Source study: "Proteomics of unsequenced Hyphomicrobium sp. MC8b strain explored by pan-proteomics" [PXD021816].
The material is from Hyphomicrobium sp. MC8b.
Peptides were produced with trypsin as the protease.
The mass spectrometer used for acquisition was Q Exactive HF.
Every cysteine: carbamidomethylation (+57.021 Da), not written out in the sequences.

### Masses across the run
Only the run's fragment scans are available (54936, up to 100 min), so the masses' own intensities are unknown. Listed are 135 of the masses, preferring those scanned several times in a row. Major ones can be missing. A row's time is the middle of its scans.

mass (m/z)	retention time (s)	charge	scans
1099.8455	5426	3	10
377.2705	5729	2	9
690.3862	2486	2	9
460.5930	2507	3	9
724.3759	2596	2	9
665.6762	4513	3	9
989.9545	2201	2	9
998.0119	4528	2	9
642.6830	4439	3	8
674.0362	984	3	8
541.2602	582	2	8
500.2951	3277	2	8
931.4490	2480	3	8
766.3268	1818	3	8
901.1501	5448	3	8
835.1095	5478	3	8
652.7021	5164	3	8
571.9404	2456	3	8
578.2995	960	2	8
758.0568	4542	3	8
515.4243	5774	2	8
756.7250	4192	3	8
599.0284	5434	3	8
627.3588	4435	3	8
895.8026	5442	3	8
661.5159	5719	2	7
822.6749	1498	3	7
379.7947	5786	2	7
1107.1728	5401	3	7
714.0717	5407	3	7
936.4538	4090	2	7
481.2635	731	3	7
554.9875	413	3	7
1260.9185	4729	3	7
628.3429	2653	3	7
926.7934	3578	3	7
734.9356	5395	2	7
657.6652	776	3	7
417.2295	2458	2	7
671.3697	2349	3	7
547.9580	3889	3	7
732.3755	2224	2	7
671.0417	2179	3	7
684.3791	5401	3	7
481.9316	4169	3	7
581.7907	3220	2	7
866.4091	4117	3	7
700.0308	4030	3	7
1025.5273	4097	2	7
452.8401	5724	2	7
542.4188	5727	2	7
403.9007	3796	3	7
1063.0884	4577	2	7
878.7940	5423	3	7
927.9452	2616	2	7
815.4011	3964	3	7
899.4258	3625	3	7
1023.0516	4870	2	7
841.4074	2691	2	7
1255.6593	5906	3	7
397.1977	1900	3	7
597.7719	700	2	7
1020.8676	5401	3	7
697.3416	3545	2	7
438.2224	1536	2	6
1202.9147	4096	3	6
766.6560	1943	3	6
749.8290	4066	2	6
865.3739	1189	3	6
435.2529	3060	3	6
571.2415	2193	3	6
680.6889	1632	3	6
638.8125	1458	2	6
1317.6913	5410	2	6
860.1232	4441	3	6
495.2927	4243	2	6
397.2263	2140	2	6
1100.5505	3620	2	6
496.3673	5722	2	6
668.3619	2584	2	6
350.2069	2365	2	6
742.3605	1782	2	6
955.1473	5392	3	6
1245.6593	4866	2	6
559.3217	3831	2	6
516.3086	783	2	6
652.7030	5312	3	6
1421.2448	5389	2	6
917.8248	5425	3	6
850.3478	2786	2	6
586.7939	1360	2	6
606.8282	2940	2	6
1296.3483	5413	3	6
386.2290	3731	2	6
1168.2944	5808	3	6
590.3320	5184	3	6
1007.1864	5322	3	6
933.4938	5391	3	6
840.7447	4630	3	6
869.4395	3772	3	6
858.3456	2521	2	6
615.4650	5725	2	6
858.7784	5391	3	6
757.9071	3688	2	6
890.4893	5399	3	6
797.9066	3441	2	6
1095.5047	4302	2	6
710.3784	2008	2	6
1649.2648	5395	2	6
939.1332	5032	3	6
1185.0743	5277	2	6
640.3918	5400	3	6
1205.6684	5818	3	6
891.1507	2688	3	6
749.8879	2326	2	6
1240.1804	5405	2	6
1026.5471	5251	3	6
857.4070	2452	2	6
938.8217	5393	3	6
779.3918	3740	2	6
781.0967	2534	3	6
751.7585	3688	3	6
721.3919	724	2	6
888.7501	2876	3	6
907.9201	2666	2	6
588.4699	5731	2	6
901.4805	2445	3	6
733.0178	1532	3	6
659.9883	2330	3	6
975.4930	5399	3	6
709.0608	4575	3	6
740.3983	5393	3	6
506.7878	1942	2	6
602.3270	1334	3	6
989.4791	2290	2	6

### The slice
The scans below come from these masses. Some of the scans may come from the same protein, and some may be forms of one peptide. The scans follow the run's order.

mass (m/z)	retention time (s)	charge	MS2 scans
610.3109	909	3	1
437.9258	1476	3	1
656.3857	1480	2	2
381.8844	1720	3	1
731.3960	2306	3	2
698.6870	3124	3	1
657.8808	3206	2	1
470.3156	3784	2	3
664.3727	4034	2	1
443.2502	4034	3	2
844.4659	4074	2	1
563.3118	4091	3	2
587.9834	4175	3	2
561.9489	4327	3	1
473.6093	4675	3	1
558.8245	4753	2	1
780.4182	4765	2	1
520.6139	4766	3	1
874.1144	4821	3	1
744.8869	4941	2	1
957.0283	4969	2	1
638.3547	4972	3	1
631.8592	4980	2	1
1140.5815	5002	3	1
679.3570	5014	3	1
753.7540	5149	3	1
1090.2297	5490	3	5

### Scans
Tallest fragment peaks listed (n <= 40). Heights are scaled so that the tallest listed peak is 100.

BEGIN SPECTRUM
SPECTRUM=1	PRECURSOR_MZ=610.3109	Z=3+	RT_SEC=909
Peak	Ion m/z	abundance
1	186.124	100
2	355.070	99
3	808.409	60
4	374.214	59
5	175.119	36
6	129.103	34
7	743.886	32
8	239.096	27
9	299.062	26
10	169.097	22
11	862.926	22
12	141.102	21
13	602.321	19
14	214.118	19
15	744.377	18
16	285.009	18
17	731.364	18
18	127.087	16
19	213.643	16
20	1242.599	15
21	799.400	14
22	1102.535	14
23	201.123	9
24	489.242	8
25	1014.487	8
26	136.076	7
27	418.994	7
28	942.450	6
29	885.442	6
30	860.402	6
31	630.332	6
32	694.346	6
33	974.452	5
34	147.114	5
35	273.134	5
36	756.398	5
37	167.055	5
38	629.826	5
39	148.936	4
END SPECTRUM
Best match: NVEVERKNEEIDQAR
Confidence in the match: secure
Source protein: histidine kinase (SAMN04488557_1675, A0A1I7NDD5, Hyphomicrobium facile)
Peak identities: 186.12: a2 | 808.41: y13 2+ | 374.21: y3 | 175.12: y1 | 743.89: y12 2+ | 602.32: y5 | 214.12: b2 | 731.36: y6 | 799.40: y13-H2O 2+ | 1102.54: y9 | 489.24: y4 | 860.40: y7 | 630.33: y10 2+ isotope | 694.35: y11 2+ | 974.45: y8 | 629.83: y10 2+

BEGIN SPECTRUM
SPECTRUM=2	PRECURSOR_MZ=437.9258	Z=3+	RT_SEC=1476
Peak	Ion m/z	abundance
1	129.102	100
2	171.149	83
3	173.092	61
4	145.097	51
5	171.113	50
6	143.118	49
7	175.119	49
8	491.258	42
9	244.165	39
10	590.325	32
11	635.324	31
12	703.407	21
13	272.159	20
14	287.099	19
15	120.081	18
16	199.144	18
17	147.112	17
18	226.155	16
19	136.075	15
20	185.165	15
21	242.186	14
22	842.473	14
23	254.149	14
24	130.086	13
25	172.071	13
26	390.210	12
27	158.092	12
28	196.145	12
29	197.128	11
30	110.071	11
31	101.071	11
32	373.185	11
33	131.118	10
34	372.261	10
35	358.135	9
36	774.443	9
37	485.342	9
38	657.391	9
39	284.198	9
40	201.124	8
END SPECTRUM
Best match: VVTAVANGDLKPK
Confidence in the match: secure
Source protein: histidine kinase (SAMN04488557_1675, A0A1I7NDD5, Hyphomicrobium facile)
Peak identities: 129.10: y1-H2O | 171.15: a2 | 244.17: y2 | 272.16: int. VTA | 287.10: int. NGD | 199.14: b2 | 147.11: y1 | 226.16: y2-H2O | 842.47: y8 | 254.15: int. VTA-H2O | 130.09: y1-NH3 | 372.26: y3 | 358.14: int. ANGD | 485.34: y4 | 657.39: y6
Likely interfering peptide: VALVTGGTR (2+), giving 171.11: b2 | 175.12: y1 | 284.20: b3 | 390.21: y4 | 491.26: y5 | 590.33: y6 | 703.41: y7 | 774.44: y8

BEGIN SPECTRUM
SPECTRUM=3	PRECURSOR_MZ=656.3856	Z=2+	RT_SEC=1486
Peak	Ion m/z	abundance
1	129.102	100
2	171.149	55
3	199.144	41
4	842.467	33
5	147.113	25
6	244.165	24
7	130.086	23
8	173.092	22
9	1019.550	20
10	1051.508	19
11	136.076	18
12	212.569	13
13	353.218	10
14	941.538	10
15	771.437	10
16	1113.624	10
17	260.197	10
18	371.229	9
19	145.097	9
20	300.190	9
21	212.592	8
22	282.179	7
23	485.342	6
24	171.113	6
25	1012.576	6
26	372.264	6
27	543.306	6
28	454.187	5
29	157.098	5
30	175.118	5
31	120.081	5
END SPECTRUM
The same neutral mass as scan 2, at another charge and at about the same time. Recurring here: scan 2's b2, y1, y2, y3, y4 and y8.
Best match: VVTAVANGDLKPK
Confidence in the match: secure
Source protein: histidine kinase (SAMN04488557_1675, A0A1I7NDD5, Hyphomicrobium facile)
Peak identities: 129.10: y1-H2O | 171.15: a2 | 199.14: b2 | 842.47: y8 | 147.11: y1 | 244.17: y2 | 130.09: y1-NH3 | 173.09: int. TA | 353.22: b4-H2O | 941.54: y9 | 771.44: y7 | 1113.62: y11 | 371.23: b4 | 145.10: int. TA-CO | 300.19: b3 | 282.18: b3-H2O | 485.34: y4 | 171.11: int. AV | 1012.58: y10 | 372.26: y3

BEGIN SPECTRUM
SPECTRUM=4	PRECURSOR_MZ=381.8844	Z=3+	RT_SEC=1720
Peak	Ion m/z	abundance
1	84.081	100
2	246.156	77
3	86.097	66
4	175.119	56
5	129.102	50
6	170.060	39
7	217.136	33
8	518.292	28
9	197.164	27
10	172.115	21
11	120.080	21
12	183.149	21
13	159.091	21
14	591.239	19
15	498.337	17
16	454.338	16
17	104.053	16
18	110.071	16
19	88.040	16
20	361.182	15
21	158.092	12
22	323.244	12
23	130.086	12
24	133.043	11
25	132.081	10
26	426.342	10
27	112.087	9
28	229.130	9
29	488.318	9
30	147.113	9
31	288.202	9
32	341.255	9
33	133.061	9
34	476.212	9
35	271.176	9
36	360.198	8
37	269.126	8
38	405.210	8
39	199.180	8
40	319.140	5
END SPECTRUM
Best match: KVLLVDDDAR
Confidence in the match: secure
Source protein: histidine kinase (SAMN04488557_1675, A0A1I7NDD5, Hyphomicrobium facile)
Peak identities: 84.08: imm(K-NH3) | 246.16: y2 | 86.10: imm(L/I) | 175.12: y1 | 591.24: y5 | 454.34: b4 | 88.04: imm(D) | 361.18: y3 | 158.09: y1-NH3 | 323.24: b3-H2O | 426.34: a4 | 112.09: imm(R-NH3) | 229.13: y2-NH3 | 341.26: b3 | 476.21: y4

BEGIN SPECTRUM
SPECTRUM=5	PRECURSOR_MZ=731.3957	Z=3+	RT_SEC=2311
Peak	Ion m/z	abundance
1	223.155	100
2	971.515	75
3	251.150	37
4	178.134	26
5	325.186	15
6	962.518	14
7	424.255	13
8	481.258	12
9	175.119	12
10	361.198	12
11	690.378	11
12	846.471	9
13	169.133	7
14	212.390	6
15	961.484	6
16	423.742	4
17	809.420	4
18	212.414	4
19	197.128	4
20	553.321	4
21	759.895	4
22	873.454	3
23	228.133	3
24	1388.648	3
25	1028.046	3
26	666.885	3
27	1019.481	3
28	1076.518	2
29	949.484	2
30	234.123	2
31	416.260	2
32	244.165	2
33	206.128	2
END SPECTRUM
Best match: HIPVQVLTLDDDRHHGLAR
Confidence in the match: secure
Source protein: histidine kinase (SAMN04488557_1675, A0A1I7NDD5, Hyphomicrobium facile)
Peak identities: 223.16: a2 | 971.52: y17 2+ | 251.15: b2 | 325.19: int. PVQ | 962.52: y17-H2O 2+ | 424.26: int. PVQV | 481.26: y8 2+ | 175.12: y1 | 690.38: y6 | 846.47: y7 | 169.13: int. PV-CO | 423.74: y7 2+ | 809.42: y14 2+ | 197.13: int. PV | 553.32: y5 | 759.90: y13 2+ | 873.45: y15 2+ | 228.13: int. VQ | 1388.65: y12-NH3 | 1028.05: y18 2+ | 1076.52: y9 | 416.26: y4

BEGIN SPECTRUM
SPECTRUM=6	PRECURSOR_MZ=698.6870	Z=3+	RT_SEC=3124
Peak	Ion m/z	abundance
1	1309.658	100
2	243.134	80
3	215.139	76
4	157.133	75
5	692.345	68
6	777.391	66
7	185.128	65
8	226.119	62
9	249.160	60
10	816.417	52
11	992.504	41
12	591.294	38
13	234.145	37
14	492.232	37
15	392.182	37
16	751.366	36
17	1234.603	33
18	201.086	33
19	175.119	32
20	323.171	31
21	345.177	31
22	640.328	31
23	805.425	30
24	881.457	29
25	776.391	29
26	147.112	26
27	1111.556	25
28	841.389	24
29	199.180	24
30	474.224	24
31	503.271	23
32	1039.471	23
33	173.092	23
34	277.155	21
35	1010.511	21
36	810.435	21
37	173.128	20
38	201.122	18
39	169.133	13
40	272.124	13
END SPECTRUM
Best match: LYDAPPQPTTEAGIHAAWR
Confidence in the match: secure
Source protein: Cytochrome c-type biogenesis protein CcmF (HYPDE_32003, N0BD71, Hyphomicrobium denitrificans)
Peak identities: 1309.66: y12 | 249.16: a2 | 816.42: y15 2+ | 992.50: y9-H2O | 392.18: b3 | 175.12: y1 | 323.17: int. PPQ | 640.33: y5 | 881.46: y8 | 1111.56: y10 | 503.27: y4 | 277.16: b2 | 1010.51: y9 | 810.44: y7

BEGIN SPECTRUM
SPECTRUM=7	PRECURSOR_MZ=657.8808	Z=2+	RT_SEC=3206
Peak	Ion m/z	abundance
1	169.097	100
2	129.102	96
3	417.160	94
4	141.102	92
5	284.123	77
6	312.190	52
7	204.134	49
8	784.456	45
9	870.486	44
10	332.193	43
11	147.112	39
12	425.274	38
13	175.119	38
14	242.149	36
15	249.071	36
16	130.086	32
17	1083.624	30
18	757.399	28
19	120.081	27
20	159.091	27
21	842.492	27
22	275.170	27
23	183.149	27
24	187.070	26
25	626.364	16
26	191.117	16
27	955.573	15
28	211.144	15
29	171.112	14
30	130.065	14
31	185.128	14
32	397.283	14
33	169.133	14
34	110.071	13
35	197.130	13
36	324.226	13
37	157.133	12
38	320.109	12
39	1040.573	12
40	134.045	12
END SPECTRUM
Best match: QREVLMLLGAGK
Confidence in the match: secure
Source protein: Regulatory protein, luxR family (SAMN04488557_2385, A0A1I7NJ28, Hyphomicrobium facile)
Peak identities: 129.10: y1-H2O | 204.13: y2 | 870.49: b7 | 332.19: y4 | 147.11: y1 | 242.15: int. LGA | 130.09: y1-NH3 | 757.40: b6 | 842.49: a7 | 275.17: y3 | 626.36: b5

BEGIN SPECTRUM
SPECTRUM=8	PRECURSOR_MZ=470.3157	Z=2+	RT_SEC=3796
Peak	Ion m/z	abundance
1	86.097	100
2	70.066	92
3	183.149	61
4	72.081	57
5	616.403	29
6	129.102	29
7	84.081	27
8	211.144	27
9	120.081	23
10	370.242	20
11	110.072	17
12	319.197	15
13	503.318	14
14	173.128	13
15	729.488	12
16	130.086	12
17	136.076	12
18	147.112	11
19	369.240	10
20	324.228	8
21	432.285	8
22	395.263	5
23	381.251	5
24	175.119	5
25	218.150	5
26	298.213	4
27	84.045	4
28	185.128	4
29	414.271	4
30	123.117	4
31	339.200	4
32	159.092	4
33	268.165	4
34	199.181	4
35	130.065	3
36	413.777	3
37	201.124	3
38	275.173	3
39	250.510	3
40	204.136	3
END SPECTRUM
Best match: LPIIALTAK
Confidence in the match: secure
Source protein: histidine kinase (SAMN04488557_1675, A0A1I7NDD5, Hyphomicrobium facile)
Peak identities: 86.10: imm(L/I) | 70.07: imm(P) | 183.15: a2 | 616.40: y6 | 129.10: y1-H2O | 84.08: imm(K-NH3) | 211.14: b2 | 319.20: y3 | 503.32: y5 | 729.49: y7 | 130.09: y1-NH3 | 147.11: y1 | 324.23: b3 | 432.29: y4 | 395.26: int. PIIA | 218.15: y2 | 298.21: int. IIA | 185.13: int. IA | 414.27: y4-H2O | 413.78: y8 2+ | 201.12: y2-NH3

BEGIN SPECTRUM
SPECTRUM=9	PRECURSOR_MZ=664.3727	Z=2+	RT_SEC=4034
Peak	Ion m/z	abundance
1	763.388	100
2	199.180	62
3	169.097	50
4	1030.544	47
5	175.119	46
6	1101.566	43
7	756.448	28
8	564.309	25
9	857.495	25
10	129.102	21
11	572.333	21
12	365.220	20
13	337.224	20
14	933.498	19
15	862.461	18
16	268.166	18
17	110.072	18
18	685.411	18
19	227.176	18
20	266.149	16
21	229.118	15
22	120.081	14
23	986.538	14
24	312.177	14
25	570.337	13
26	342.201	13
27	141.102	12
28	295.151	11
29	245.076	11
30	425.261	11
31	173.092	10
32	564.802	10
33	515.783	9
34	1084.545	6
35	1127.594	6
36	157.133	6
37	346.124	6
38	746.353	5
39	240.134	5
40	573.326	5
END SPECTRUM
Best match: LLDETALFLHR
Confidence in the match: secure
Source protein: histidine kinase (SAMN04488557_1675, A0A1I7NDD5, Hyphomicrobium facile)
Peak identities: 199.18: a2 | 175.12: y1 | 1101.57: y9 | 756.45: y6 | 857.50: y7 | 572.33: y4 | 110.07: imm(H) | 685.41: y5 | 227.18: b2 | 229.12: int. LD | 120.08: imm(F) | 986.54: y8 | 312.18: y2 | 342.20: b3 | 295.15: y2-NH3 | 245.08: int. DE | 425.26: y3 | 173.09: int. TA | 1084.55: y9-NH3 | 346.12: int. DET
Likely interfering peptide: AEPPAVPTGFWR (2+), giving 763.39: y6 | 933.50: y8 | 1030.54: y9 | 1127.59: y10

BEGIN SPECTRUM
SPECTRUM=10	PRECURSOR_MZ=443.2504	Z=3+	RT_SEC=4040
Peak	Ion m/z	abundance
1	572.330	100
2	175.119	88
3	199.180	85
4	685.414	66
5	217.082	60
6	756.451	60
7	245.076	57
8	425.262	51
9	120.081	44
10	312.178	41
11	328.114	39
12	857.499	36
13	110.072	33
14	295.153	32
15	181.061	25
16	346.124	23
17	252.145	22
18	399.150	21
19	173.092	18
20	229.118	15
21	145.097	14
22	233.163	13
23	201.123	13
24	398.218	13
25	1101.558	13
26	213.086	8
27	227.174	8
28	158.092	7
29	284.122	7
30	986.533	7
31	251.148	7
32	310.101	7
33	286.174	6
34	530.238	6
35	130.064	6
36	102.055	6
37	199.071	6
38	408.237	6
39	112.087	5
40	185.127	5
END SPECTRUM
Same neutral mass as scan 9, in a different charge state and at about the same time. Recurring here: that scan's y2, y3, y4, y5, y6, y7, y8 and y9.
Best match: LLDETALFLHR
Confidence in the match: secure
Source protein: histidine kinase (SAMN04488557_1675, A0A1I7NDD5, Hyphomicrobium facile)
Peak identities: 572.33: y4 | 175.12: y1 | 199.18: a2 | 685.41: y5 | 217.08: int. DE-CO | 756.45: y6 | 245.08: int. DE | 425.26: y3 | 120.08: imm(F) | 312.18: y2 | 328.11: int. DET-H2O | 857.50: y7 | 110.07: imm(H) | 295.15: y2-NH3 | 346.12: int. DET | 173.09: int. TA | 229.12: int. LD | 145.10: int. TA-CO | 201.12: int. LD-CO | 398.22: int. FLH | 1101.56: y9 | 227.17: b2 | 158.09: y1-NH3 | 986.53: y8 | 251.15: int. LH | 286.17: int. TAL | 102.06: imm(E) | 408.24: y3-NH3 | 112.09: imm(R-NH3) | 185.13: int. AL

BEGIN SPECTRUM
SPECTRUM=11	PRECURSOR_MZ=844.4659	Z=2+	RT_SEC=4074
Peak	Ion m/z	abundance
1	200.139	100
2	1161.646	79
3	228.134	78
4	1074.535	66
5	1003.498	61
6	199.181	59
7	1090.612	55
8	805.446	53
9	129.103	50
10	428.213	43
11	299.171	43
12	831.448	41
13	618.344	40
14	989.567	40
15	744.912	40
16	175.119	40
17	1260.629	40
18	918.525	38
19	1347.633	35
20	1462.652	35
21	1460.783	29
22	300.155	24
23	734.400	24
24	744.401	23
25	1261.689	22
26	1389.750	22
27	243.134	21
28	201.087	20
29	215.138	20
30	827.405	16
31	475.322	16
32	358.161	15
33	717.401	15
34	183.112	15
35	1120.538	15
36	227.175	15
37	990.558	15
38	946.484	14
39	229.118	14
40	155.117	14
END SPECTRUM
Best match: NIAEVATAIASGDLSKK
Confidence in the match: secure
Source protein: histidine kinase (SAMN04488557_1675, A0A1I7NDD5, Hyphomicrobium facile)
Peak identities: 200.14: a2 | 1161.65: y12 | 228.13: b2 | 1090.61: y11 | 805.45: y8 | 129.10: y1-H2O | 428.21: b4 | 299.17: b3 | 989.57: y10 | 918.53: y9 | 1460.78: y15 | 300.16: int. AEV | 734.40: y7 | 1389.75: y14 | 201.09: int. AE | 475.32: y4 | 229.12: int. EV

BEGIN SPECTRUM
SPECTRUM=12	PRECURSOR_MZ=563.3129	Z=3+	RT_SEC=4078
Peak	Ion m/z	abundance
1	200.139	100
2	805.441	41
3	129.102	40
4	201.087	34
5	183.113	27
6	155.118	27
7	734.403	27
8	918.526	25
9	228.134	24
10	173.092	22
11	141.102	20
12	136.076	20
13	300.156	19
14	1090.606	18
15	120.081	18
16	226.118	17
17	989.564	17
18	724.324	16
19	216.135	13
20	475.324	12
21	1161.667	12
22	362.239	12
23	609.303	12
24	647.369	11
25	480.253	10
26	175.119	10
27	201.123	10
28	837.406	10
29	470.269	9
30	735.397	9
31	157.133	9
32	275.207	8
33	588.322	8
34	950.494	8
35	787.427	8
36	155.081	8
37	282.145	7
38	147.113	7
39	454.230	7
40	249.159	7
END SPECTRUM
The same neutral mass as scan 11, in a different charge state and at about the same time. The peaks in common include scan 11's b2, y4, y7, y8, y9, y10 and y11.
Best match: NIAEVATAIASGDLSKK
Confidence in the match: secure
Source protein: histidine kinase (SAMN04488557_1675, A0A1I7NDD5, Hyphomicrobium facile)
Peak identities: 200.14: a2 | 805.44: y8 | 129.10: y1-H2O | 201.09: int. AE | 183.11: int. LS-H2O | 734.40: y7 | 918.53: y9 | 228.13: b2 | 173.09: int. AT | 300.16: int. AEV | 1090.61: y11 | 989.56: y10 | 216.14: int. SK | 475.32: y4 | 362.24: y3 | 647.37: y6 | 201.12: int. LS | 275.21: y2 | 787.43: y8-H2O | 155.08: int. AT-H2O | 282.15: b3-NH3 | 147.11: y1

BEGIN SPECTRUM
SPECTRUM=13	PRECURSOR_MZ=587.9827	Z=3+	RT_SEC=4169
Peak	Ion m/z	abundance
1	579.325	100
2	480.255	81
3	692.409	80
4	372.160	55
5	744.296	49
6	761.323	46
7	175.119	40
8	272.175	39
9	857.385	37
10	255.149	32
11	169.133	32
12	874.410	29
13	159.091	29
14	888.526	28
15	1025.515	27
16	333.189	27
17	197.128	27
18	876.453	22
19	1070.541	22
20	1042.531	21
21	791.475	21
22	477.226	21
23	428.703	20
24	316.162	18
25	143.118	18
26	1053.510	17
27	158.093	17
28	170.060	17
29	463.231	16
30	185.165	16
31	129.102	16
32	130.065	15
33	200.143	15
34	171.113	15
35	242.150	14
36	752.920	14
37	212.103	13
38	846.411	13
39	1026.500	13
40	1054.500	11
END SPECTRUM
Best match: none found

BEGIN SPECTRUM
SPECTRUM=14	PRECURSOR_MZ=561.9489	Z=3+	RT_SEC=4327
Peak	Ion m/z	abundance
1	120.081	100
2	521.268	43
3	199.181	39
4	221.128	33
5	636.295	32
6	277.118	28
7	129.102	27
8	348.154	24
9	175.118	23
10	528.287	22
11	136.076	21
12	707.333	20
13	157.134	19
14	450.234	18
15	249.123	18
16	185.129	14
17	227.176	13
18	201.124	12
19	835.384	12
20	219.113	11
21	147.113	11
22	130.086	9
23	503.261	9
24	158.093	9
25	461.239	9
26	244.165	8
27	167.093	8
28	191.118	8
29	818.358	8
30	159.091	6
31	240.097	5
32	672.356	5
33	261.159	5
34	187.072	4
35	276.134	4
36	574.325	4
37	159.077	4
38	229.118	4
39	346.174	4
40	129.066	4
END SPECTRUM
Best match: LIFEAFQQADASTSR
Confidence in the match: uncertain
Next best: IIFEAFQQADASTSR, uncertain
Leucine and isoleucine cannot be told apart here.
Source protein: histidine kinase (SAMN04488557_1675, A0A1I7NDD5, Hyphomicrobium facile)
Peak identities (top candidate): 120.08: imm(F) | 521.27: y5 | 199.18: a2 | 636.30: y6 | 277.12: int. FE | 348.15: int. FEA | 175.12: y1 | 707.33: y7 | 450.23: y4 | 249.12: int. FE-CO | 227.18: b2 | 835.38: y8 | 219.11: int. AF | 503.26: y5-H2O | 158.09: y1-NH3 | 461.24: int. IFEA | 191.12: int. AF-CO | 818.36: y8-NH3 | 261.16: int. IF | 187.07: int. AD | 276.13: int. FQ | 574.33: b5 | 159.08: int. AS | 346.17: y3-NH3

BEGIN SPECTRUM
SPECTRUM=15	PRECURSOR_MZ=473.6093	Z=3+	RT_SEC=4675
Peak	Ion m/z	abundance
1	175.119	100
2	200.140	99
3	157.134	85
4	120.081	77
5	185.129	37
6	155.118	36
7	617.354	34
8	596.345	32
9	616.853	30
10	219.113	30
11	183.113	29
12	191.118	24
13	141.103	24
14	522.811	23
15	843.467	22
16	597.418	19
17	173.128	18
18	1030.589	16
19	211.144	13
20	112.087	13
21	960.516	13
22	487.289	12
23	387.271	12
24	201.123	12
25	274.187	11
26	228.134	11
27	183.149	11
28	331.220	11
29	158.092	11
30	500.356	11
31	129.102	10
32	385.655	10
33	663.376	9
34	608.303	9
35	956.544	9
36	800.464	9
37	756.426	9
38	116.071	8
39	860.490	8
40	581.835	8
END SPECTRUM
Best match: NIFALSSLLERR
Confidence in the match: secure
Source protein: histidine kinase (SAMN04488557_1675, A0A1I7NDD5, Hyphomicrobium facile)
Peak identities: 175.12: y1 | 200.14: a2 | 157.13: int. AL-CO | 120.08: imm(F) | 185.13: int. AL | 596.35: y10 2+ | 219.11: int. FA | 183.11: int. LS-H2O | 191.12: int. FA-CO | 522.81: y9 2+ | 843.47: y7-NH3 | 173.13: int. LS-CO | 112.09: imm(R-NH3) | 487.29: y8 2+ | 201.12: int. LS | 228.13: b2 | 331.22: y2 | 158.09: y1-NH3 | 956.54: y8-NH3 | 860.49: y7

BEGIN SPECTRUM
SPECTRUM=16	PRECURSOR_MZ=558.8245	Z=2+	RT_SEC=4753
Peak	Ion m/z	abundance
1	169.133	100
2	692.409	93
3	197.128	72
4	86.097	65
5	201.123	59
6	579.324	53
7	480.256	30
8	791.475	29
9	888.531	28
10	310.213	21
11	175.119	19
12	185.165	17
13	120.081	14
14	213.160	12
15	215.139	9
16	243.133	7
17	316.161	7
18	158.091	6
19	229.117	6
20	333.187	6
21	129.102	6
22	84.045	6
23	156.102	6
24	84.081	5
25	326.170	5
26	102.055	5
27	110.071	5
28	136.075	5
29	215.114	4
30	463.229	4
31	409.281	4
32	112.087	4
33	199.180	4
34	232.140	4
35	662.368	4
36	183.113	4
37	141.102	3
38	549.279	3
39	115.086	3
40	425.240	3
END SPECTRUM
Best match: DIPVIVFTGR
Confidence in the match: secure
Source protein: histidine kinase (SAMN04488557_1675, A0A1I7NDD5, Hyphomicrobium facile)
Peak identities: 169.13: int. PV-CO | 692.41: y6 | 197.13: int. PV | 86.10: imm(L/I) | 201.12: a2 | 579.32: y5 | 480.26: y4 | 791.48: y7 | 888.53: y8 | 310.21: int. IPV | 175.12: y1 | 185.17: int. VI-CO | 120.08: imm(F) | 213.16: int. VI | 316.16: y3-NH3 | 158.09: y1-NH3 | 229.12: b2 | 333.19: y3 | 326.17: b3 | 215.11: y2-NH3 | 463.23: y4-NH3 | 409.28: int. PVIV | 112.09: imm(R-NH3) | 232.14: y2 | 425.24: b4

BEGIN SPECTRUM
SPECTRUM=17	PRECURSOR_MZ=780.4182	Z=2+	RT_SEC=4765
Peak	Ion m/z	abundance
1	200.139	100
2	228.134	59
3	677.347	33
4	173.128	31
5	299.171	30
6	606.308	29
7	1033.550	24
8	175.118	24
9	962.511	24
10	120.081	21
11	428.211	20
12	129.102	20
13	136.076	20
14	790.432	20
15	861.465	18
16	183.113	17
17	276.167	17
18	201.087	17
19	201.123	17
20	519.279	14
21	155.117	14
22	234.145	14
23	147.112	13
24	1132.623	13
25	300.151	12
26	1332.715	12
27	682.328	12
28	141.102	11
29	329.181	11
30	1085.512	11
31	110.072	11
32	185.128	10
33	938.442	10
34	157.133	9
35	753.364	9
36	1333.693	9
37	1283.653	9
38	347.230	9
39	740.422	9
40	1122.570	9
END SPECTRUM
Compared with scan 12, this peptide measures about 128.10 Da lighter. The peaks in common include that scan's b2 and y1. Shifted by that mass: that scan's y3 to 234.15 (y2 here), y4 to 347.23 (y3 here), y6 to 519.28 (y5 here), y7 to 606.31 (y6 here), y8 to 677.35 (y7 here).
Best match: NIAEVATAIASGDLSK
Confidence in the match: secure
Source protein: histidine kinase (SAMN04488557_1675, A0A1I7NDD5, Hyphomicrobium facile)
Peak identities: 200.14: a2 | 228.13: b2 | 677.35: y7 | 173.13: int. LS-CO | 299.17: b3 | 606.31: y6 | 1033.55: y11 | 962.51: y10 | 428.21: b4 | 129.10: y1-H2O | 790.43: y8 | 861.47: y9 | 183.11: int. LS-H2O | 201.09: int. AE | 201.12: int. LS | 519.28: y5 | 234.15: y2 | 147.11: y1 | 1132.62: y12 | 1332.72: y14 | 682.33: b7-NH3 | 329.18: int. IASG | 185.13: int. IA | 157.13: int. IA-CO | 753.36: b8-NH3 | 347.23: y3

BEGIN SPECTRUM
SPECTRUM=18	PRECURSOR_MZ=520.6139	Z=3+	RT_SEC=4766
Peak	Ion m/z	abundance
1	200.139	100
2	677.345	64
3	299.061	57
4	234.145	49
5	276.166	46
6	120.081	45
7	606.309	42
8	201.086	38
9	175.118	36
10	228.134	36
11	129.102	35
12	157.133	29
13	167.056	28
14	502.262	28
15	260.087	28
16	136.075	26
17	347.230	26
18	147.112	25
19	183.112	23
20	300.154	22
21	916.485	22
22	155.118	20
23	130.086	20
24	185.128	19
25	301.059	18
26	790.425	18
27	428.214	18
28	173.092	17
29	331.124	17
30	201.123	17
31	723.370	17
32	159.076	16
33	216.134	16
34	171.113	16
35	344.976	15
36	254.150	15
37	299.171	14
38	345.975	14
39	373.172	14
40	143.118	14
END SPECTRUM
Same neutral mass as scan 17, at another charge and at about the same time. Recurring here: scan 17's b3, b4, y1, y2, y3, y6, y7 and y8.
Best match: NIAEVATAIASGDLSK
Confidence in the match: secure
Source protein: histidine kinase (SAMN04488557_1675, A0A1I7NDD5, Hyphomicrobium facile)
Peak identities: 200.14: a2 | 677.35: y7 | 234.15: y2 | 606.31: y6 | 228.13: b2 | 129.10: y1-H2O | 260.09: int. SGD | 347.23: y3 | 147.11: y1 | 300.15: int. AEV | 130.09: y1-NH3 | 790.43: y8 | 428.21: b4 | 331.12: int. ASGD | 216.13: y2-H2O | 299.17: b3 | 373.17: int. SGDL

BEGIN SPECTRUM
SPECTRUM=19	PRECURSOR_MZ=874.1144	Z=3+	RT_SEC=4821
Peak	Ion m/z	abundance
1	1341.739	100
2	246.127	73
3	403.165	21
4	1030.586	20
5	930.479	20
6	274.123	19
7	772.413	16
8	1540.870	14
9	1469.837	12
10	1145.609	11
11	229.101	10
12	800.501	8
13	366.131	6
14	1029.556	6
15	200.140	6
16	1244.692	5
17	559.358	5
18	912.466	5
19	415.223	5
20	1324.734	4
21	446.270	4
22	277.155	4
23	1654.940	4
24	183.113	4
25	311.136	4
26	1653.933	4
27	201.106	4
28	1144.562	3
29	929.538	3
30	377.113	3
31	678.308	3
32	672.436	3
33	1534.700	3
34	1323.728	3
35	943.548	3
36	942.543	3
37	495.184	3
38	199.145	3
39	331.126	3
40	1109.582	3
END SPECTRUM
Best match: CLEAGASDYLAKPVDTEQLISALR
Confidence in the match: uncertain
Next best: CLEAGASDYLAKPVDTEQLLSALR, uncertain
Leucine and isoleucine cannot be told apart here.
Source protein: histidine kinase (SAMN04488557_1675, A0A1I7NDD5, Hyphomicrobium facile)
Peak identities (top candidate): 1341.74: y12 | 246.13: a2 | 403.17: b3 | 1030.59: y9 | 274.12: b2 | 1540.87: y14 | 1469.84: y13 | 1145.61: y10 | 800.50: y7 | 366.13: int. SDY | 200.14: int. AK | 1244.69: y11 | 559.36: y5 | 1324.73: y12-NH3 | 446.27: y4 | 277.16: int. YL | 1654.94: y15 isotope | 1653.93: y15 | 929.54: y8 | 672.44: y6 | 1323.73: y12-H2O | 331.13: int. GASD | 1109.58: y21 2+

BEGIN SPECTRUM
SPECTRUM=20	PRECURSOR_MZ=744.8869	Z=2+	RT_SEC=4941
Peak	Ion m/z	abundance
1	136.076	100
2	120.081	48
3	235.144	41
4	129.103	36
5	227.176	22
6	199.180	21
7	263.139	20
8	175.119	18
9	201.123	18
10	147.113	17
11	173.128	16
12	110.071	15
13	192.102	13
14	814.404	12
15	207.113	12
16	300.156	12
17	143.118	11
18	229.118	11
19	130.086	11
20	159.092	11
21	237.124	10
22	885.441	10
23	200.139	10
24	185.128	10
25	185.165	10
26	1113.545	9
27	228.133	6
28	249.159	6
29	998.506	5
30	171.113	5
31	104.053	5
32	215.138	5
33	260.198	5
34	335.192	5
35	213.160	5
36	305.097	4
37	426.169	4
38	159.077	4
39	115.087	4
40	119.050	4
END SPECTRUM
Best match: VYIDLAFYDELK
Confidence in the match: secure
Source protein: Metalloprotease (SAMN04488557_3718, A0A1I7NV51, Hyphomicrobium facile)
Peak identities: 136.08: imm(Y) | 120.08: imm(F) | 235.14: a2 | 129.10: y1-H2O | 263.14: b2 | 201.12: int. ID-CO | 147.11: y1 | 814.40: y6 | 300.16: int. DLA | 229.12: int. ID | 130.09: y1-NH3 | 885.44: y7 | 185.13: int. LA | 1113.55: y9 | 998.51: y8 | 260.20: y2 | 426.17: int. FYD

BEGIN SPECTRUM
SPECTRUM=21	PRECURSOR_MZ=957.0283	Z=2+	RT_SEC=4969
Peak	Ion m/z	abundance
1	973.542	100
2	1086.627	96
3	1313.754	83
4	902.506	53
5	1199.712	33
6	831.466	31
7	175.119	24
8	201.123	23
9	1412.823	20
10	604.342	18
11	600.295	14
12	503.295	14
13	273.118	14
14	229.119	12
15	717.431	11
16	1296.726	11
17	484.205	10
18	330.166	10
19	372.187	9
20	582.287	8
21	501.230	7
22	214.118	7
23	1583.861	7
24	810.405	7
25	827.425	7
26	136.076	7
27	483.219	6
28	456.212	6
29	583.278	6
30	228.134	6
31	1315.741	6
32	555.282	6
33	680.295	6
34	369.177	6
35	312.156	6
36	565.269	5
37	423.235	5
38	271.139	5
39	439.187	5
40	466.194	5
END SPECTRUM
Best match: DLTGNVNLLAANLTTQVR
Confidence in the match: secure
Source protein: histidine kinase (SAMN04488557_1675, A0A1I7NDD5, Hyphomicrobium facile)
Peak identities: 973.54: y9 | 1086.63: y10 | 1313.75: y12 | 902.51: y8 | 1199.71: y11 | 831.47: y7 | 175.12: y1 | 201.12: a2 | 1412.82: y13 | 604.34: y5 | 600.30: b6 | 503.30: y4 | 273.12: int. TGN | 229.12: b2 | 717.43: y6 | 1296.73: y12-NH3 | 484.21: b5-NH3 | 330.17: b3 | 372.19: int. TGNV | 582.29: b6-H2O | 501.23: b5 | 214.12: int. NV | 810.41: b8-NH3 | 827.43: b8 | 483.22: b5-H2O | 583.28: b6-NH3 | 228.13: int. NL | 369.18: b4-H2O | 312.16: b3-H2O | 271.14: int. GNV

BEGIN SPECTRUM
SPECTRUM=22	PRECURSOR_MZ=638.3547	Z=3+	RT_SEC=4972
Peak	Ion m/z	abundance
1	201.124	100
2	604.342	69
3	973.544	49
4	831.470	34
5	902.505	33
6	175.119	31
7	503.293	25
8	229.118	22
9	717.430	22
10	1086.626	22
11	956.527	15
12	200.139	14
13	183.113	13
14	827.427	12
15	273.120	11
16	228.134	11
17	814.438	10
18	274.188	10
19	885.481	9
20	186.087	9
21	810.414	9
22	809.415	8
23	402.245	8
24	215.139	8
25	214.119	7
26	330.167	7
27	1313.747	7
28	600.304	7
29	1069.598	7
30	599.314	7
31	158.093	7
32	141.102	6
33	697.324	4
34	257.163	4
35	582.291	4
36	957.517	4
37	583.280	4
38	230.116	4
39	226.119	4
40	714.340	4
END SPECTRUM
The same neutral mass as scan 21, at another charge and at about the same time. The peaks in common include scan 21's y4, y5, y6, y7, y8, y9, y10 and y12.
Best match: DLTGNVNLLAANLTTQVR
Confidence in the match: secure
Source protein: histidine kinase (SAMN04488557_1675, A0A1I7NDD5, Hyphomicrobium facile)
Peak identities: 201.12: a2 | 604.34: y5 | 973.54: y9 | 831.47: y7 | 902.51: y8 | 175.12: y1 | 503.29: y4 | 229.12: b2 | 717.43: y6 | 1086.63: y10 | 200.14: int. NL-CO | 827.43: b8 | 273.12: int. TGN | 228.13: int. NL | 814.44: y7-NH3 | 274.19: y2 | 885.48: y8-NH3 | 186.09: int. AN | 810.41: b8-H2O isotope | 809.42: b8-H2O | 402.25: y3 | 215.14: int. LT | 214.12: int. NV | 330.17: b3 | 1313.75: y12 | 600.30: b6 | 1069.60: y10-NH3 | 158.09: y1-NH3 | 257.16: y2-NH3 | 582.29: b6-H2O | 230.12: int. TQ | 714.34: b7

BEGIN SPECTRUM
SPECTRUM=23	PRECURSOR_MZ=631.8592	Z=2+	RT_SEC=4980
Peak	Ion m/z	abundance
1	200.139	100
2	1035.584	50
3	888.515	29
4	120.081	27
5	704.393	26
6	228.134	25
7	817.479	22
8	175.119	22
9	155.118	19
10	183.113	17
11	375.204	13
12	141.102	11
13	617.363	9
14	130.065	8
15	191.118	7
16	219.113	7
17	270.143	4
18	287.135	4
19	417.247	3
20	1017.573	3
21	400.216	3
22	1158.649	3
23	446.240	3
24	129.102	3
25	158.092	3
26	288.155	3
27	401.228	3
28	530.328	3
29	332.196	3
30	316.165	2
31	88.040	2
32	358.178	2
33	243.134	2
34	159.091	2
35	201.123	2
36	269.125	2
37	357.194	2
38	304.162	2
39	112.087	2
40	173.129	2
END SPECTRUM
Against scan 15, the neutral mass is about 156.10 Da lighter. The peaks in common include that scan's b2 and y1. Moved by the same mass: that scan's y7 to 704.39 (y6 here).
Best match: NIFALSSLLER
Confidence in the match: secure
Source protein: histidine kinase (SAMN04488557_1675, A0A1I7NDD5, Hyphomicrobium facile)
Peak identities: 200.14: a2 | 1035.58: y9 | 888.52: y8 | 120.08: imm(F) | 704.39: y6 | 228.13: b2 | 817.48: y7 | 175.12: y1 | 183.11: int. LS-H2O | 375.20: b3 | 617.36: y5 | 191.12: int. FA-CO | 219.11: int. FA | 270.14: int. LSS-H2O | 287.14: y2-NH3 | 417.25: y3 | 1017.57: y9-H2O | 400.22: y3-NH3 | 446.24: b4 | 158.09: y1-NH3 | 288.16: int. LSS | 530.33: y4 | 332.20: int. IFA | 358.18: b3-NH3 | 243.13: int. LE | 201.12: int. LS | 357.19: b3-H2O | 304.16: y2 | 112.09: imm(R-NH3) | 173.13: int. LS-CO

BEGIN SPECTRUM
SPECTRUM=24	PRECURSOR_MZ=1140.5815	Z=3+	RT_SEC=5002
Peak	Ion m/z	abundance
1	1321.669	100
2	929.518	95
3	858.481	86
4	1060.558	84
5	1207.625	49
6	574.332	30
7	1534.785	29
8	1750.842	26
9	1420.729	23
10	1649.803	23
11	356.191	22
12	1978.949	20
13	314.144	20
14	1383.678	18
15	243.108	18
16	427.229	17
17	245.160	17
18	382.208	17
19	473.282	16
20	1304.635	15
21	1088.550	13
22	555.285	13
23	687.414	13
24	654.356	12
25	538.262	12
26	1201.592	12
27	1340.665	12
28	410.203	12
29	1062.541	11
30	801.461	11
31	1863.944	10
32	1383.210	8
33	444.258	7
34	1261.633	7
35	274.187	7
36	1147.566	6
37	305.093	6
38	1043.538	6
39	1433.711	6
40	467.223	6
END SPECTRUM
Best match: LGGQAQVSGVAGTWKDLTDNVNFMAGNLTAQVR via the M+1 peak
Confidence in the match: secure
Source protein: histidine kinase (SAMN04488557_1675, A0A1I7NDD5, Hyphomicrobium facile)
Peak identities: 1321.67: y12 | 929.52: y9 | 858.48: y8 | 1060.56: y10 | 1207.63: y11 | 574.33: y5 | 1534.79: y14 | 1750.84: y16 | 1420.73: y13 | 1649.80: y15 | 356.19: b4 | 1978.95: y18 | 314.14: int. GGQA | 243.11: int. GGQ | 427.23: b5 | 473.28: y4 | 1304.64: y12-NH3 | 555.29: b6 | 687.41: y6 | 654.36: b7 | 538.26: b6-NH3 | 410.20: b5-NH3 | 801.46: y7 | 1863.94: y17 | 1383.21: y26 2+ | 1261.63: y23 2+ | 274.19: y2 | 1043.54: y10-NH3

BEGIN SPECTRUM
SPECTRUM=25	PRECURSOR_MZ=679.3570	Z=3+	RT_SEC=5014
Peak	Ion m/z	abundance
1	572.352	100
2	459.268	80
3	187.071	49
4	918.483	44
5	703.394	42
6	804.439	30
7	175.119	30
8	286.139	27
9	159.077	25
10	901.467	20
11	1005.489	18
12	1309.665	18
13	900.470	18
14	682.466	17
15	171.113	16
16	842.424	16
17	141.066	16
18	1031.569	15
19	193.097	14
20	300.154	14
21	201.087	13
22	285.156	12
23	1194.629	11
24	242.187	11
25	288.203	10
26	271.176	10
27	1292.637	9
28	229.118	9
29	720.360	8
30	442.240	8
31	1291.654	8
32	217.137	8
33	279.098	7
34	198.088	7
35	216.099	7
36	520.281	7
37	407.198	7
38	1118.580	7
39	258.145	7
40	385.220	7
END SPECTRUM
Best match: GEVAELKDYINTMIGNLR
Confidence in the match: secure
Source protein: histidine kinase (SAMN04488557_1675, A0A1I7NDD5, Hyphomicrobium facile)
Peak identities: 572.35: y5 | 459.27: y4 | 187.07: b2 | 918.48: y8 | 703.39: y6 | 804.44: y7 | 175.12: y1 | 286.14: b3 | 159.08: a2 | 901.47: y8-H2O isotope | 1005.49: b9 | 1309.67: y11 | 900.47: y8-H2O | 171.11: int. VA | 842.42: b8 | 1031.57: y9 | 300.15: int. EVA | 201.09: int. AE | 285.16: int. IGN | 1194.63: y10 | 242.19: int. LK | 288.20: y2 | 271.18: y2-NH3 | 1292.64: y11-NH3 | 229.12: int. EV | 442.24: y4-NH3 | 1291.65: y11-H2O | 279.10: int. DY | 198.09: int. NT-H2O | 216.10: int. NT | 520.28: int. LKDY | 1118.58: b10 | 258.15: a3 | 385.22: y3-NH3

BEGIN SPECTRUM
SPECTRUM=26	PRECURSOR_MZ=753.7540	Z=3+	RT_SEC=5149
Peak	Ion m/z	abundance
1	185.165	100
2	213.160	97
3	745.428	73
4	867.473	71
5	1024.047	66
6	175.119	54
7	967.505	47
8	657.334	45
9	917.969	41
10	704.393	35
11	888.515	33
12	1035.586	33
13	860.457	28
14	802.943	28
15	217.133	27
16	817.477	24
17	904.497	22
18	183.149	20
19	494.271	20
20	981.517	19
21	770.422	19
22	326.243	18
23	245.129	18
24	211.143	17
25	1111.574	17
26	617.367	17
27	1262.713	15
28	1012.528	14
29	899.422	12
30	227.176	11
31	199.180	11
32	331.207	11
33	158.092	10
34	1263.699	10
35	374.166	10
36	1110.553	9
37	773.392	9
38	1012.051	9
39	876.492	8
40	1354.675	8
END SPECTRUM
Against scan 23, this peptide measures about 996.54 Da heavier. Shared peaks include scan 23's y1, y5, y6, y7, y8 and y9.
Best match: VLLVDDDARNIFALSSLLER
Confidence in the match: probable
Source protein: histidine kinase (SAMN04488557_1675, A0A1I7NDD5, Hyphomicrobium facile)
Peak identities: 185.17: a2 | 213.16: b2 | 745.43: y13 2+ | 1024.05: y18 2+ | 175.12: y1 | 967.51: y17 2+ | 917.97: y16 2+ | 704.39: y6 | 888.52: y8 | 1035.59: y9 | 860.46: y15 2+ | 802.94: y14 2+ | 817.48: y7 | 326.24: b3 | 1111.57: b10 | 617.37: y5 | 1262.71: y11 | 227.18: int. LL | 199.18: int. LL-CO | 158.09: y1-NH3

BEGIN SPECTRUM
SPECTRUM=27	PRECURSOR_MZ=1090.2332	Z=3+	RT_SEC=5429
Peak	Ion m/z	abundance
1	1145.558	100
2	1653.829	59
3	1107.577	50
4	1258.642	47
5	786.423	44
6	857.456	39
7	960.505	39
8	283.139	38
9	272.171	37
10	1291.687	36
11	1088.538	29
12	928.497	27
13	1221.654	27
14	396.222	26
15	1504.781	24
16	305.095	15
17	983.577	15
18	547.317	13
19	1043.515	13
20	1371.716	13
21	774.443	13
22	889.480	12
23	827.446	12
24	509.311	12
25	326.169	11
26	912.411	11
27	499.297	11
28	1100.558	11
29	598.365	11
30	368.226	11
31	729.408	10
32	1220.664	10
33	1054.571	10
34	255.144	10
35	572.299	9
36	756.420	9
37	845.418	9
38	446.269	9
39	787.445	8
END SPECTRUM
Best match: SKGEVAALAETINDM[Oxidation]TDTLALFADQVTTVAR via the M+1 peak
Confidence in the match: favoured
Next best: SKGEVAALAETIN[Deamidated]DM[Oxidation]TDTLALFADQVTTVAR, outside chance
Deamidation and a 13C precursor both add about 1 Da.
Source protein: histidine kinase (SAMN04488557_1675, A0A1I7NDD5, Hyphomicrobium facile)
Peak identities (top candidate): 1145.56: b22-H2O 2+ | 1107.58: y10 | 960.51: y9 | 1291.69: y12 | 547.32: y5 | 774.44: y7 | 889.48: y8 | 827.45: b9 | 1220.66: y11 | 255.14: b3-H2O | 572.30: b6 | 756.42: b8 | 446.27: y4

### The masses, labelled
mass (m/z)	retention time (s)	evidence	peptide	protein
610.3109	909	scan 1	NVEVERKNEEIDQAR	histidine kinase (A0A1I7NDD5)
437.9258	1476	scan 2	VVTAVANGDLKPK	histidine kinase (A0A1I7NDD5)
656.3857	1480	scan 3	VVTAVANGDLKPK	histidine kinase (A0A1I7NDD5)
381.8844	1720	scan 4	KVLLVDDDAR	histidine kinase (A0A1I7NDD5)
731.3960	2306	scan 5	HIPVQVLTLDDDRHHGLAR	histidine kinase (A0A1I7NDD5)
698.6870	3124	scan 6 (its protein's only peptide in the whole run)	LYDAPPQPTTEAGIHAAWR	Cytochrome c-type biogenesis protein CcmF (N0BD71) (rests on one peptide)
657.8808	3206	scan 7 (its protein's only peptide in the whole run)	QREVLMLLGAGK	Regulatory protein, luxR family (A0A1I7NJ28) (rests on one peptide)
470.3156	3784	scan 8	LPIIALTAK	histidine kinase (A0A1I7NDD5)
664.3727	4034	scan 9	LLDETALFLHR	histidine kinase (A0A1I7NDD5)
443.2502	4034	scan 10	LLDETALFLHR	histidine kinase (A0A1I7NDD5)
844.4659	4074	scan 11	NIAEVATAIASGDLSKK	histidine kinase (A0A1I7NDD5)
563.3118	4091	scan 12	NIAEVATAIASGDLSKK	histidine kinase (A0A1I7NDD5)
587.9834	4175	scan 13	unassigned	-
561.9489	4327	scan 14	LIFEAFQQADASTSR (I or L uncertain)	histidine kinase (A0A1I7NDD5)
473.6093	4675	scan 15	NIFALSSLLERR	histidine kinase (A0A1I7NDD5)
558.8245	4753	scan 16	DIPVIVFTGR	histidine kinase (A0A1I7NDD5)
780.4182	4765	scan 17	NIAEVATAIASGDLSK	histidine kinase (A0A1I7NDD5)
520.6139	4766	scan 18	NIAEVATAIASGDLSK	histidine kinase (A0A1I7NDD5)
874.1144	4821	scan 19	CLEAGASDYLAKPVDTEQLISALR (I or L uncertain)	histidine kinase (A0A1I7NDD5)
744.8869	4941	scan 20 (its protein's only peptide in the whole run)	VYIDLAFYDELK	Metalloprotease (A0A1I7NV51) (rests on one peptide)
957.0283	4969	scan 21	DLTGNVNLLAANLTTQVR	histidine kinase (A0A1I7NDD5)
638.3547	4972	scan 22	DLTGNVNLLAANLTTQVR	histidine kinase (A0A1I7NDD5)
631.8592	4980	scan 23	NIFALSSLLER	histidine kinase (A0A1I7NDD5)
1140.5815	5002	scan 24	LGGQAQVSGVAGTWKDLTDNVNFMAGNLTAQVR via the M+1 peak	histidine kinase (A0A1I7NDD5)
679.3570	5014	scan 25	GEVAELKDYINTMIGNLR	histidine kinase (A0A1I7NDD5)
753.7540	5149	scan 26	VLLVDDDARNIFALSSLLER	histidine kinase (A0A1I7NDD5)
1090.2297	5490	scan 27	SKGEVAALAETINDM[Oxidation]TDTLALFADQVTTVAR via the M+1 peak (uncertain)	histidine kinase (A0A1I7NDD5)

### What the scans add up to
- Scans 1, 2, 3, 4, 5, 8, 9, 10, 11, 12, 14, 15, 16, 17, 18, 19, 21, 22, 23, 24, 25, 26 and 27: 18 peptides of histidine kinase (SAMN04488557_1675, A0A1I7NDD5, Hyphomicrobium facile). These scans cover residues 639-688, 860-872, 877-907, 930-947, 971-988, 1198-1212, 1411-1425, 1584-1602, 1706-1715, 1743-1753, 1780-1801, 1853-1861 and 1870-1893 of its 1898 residues.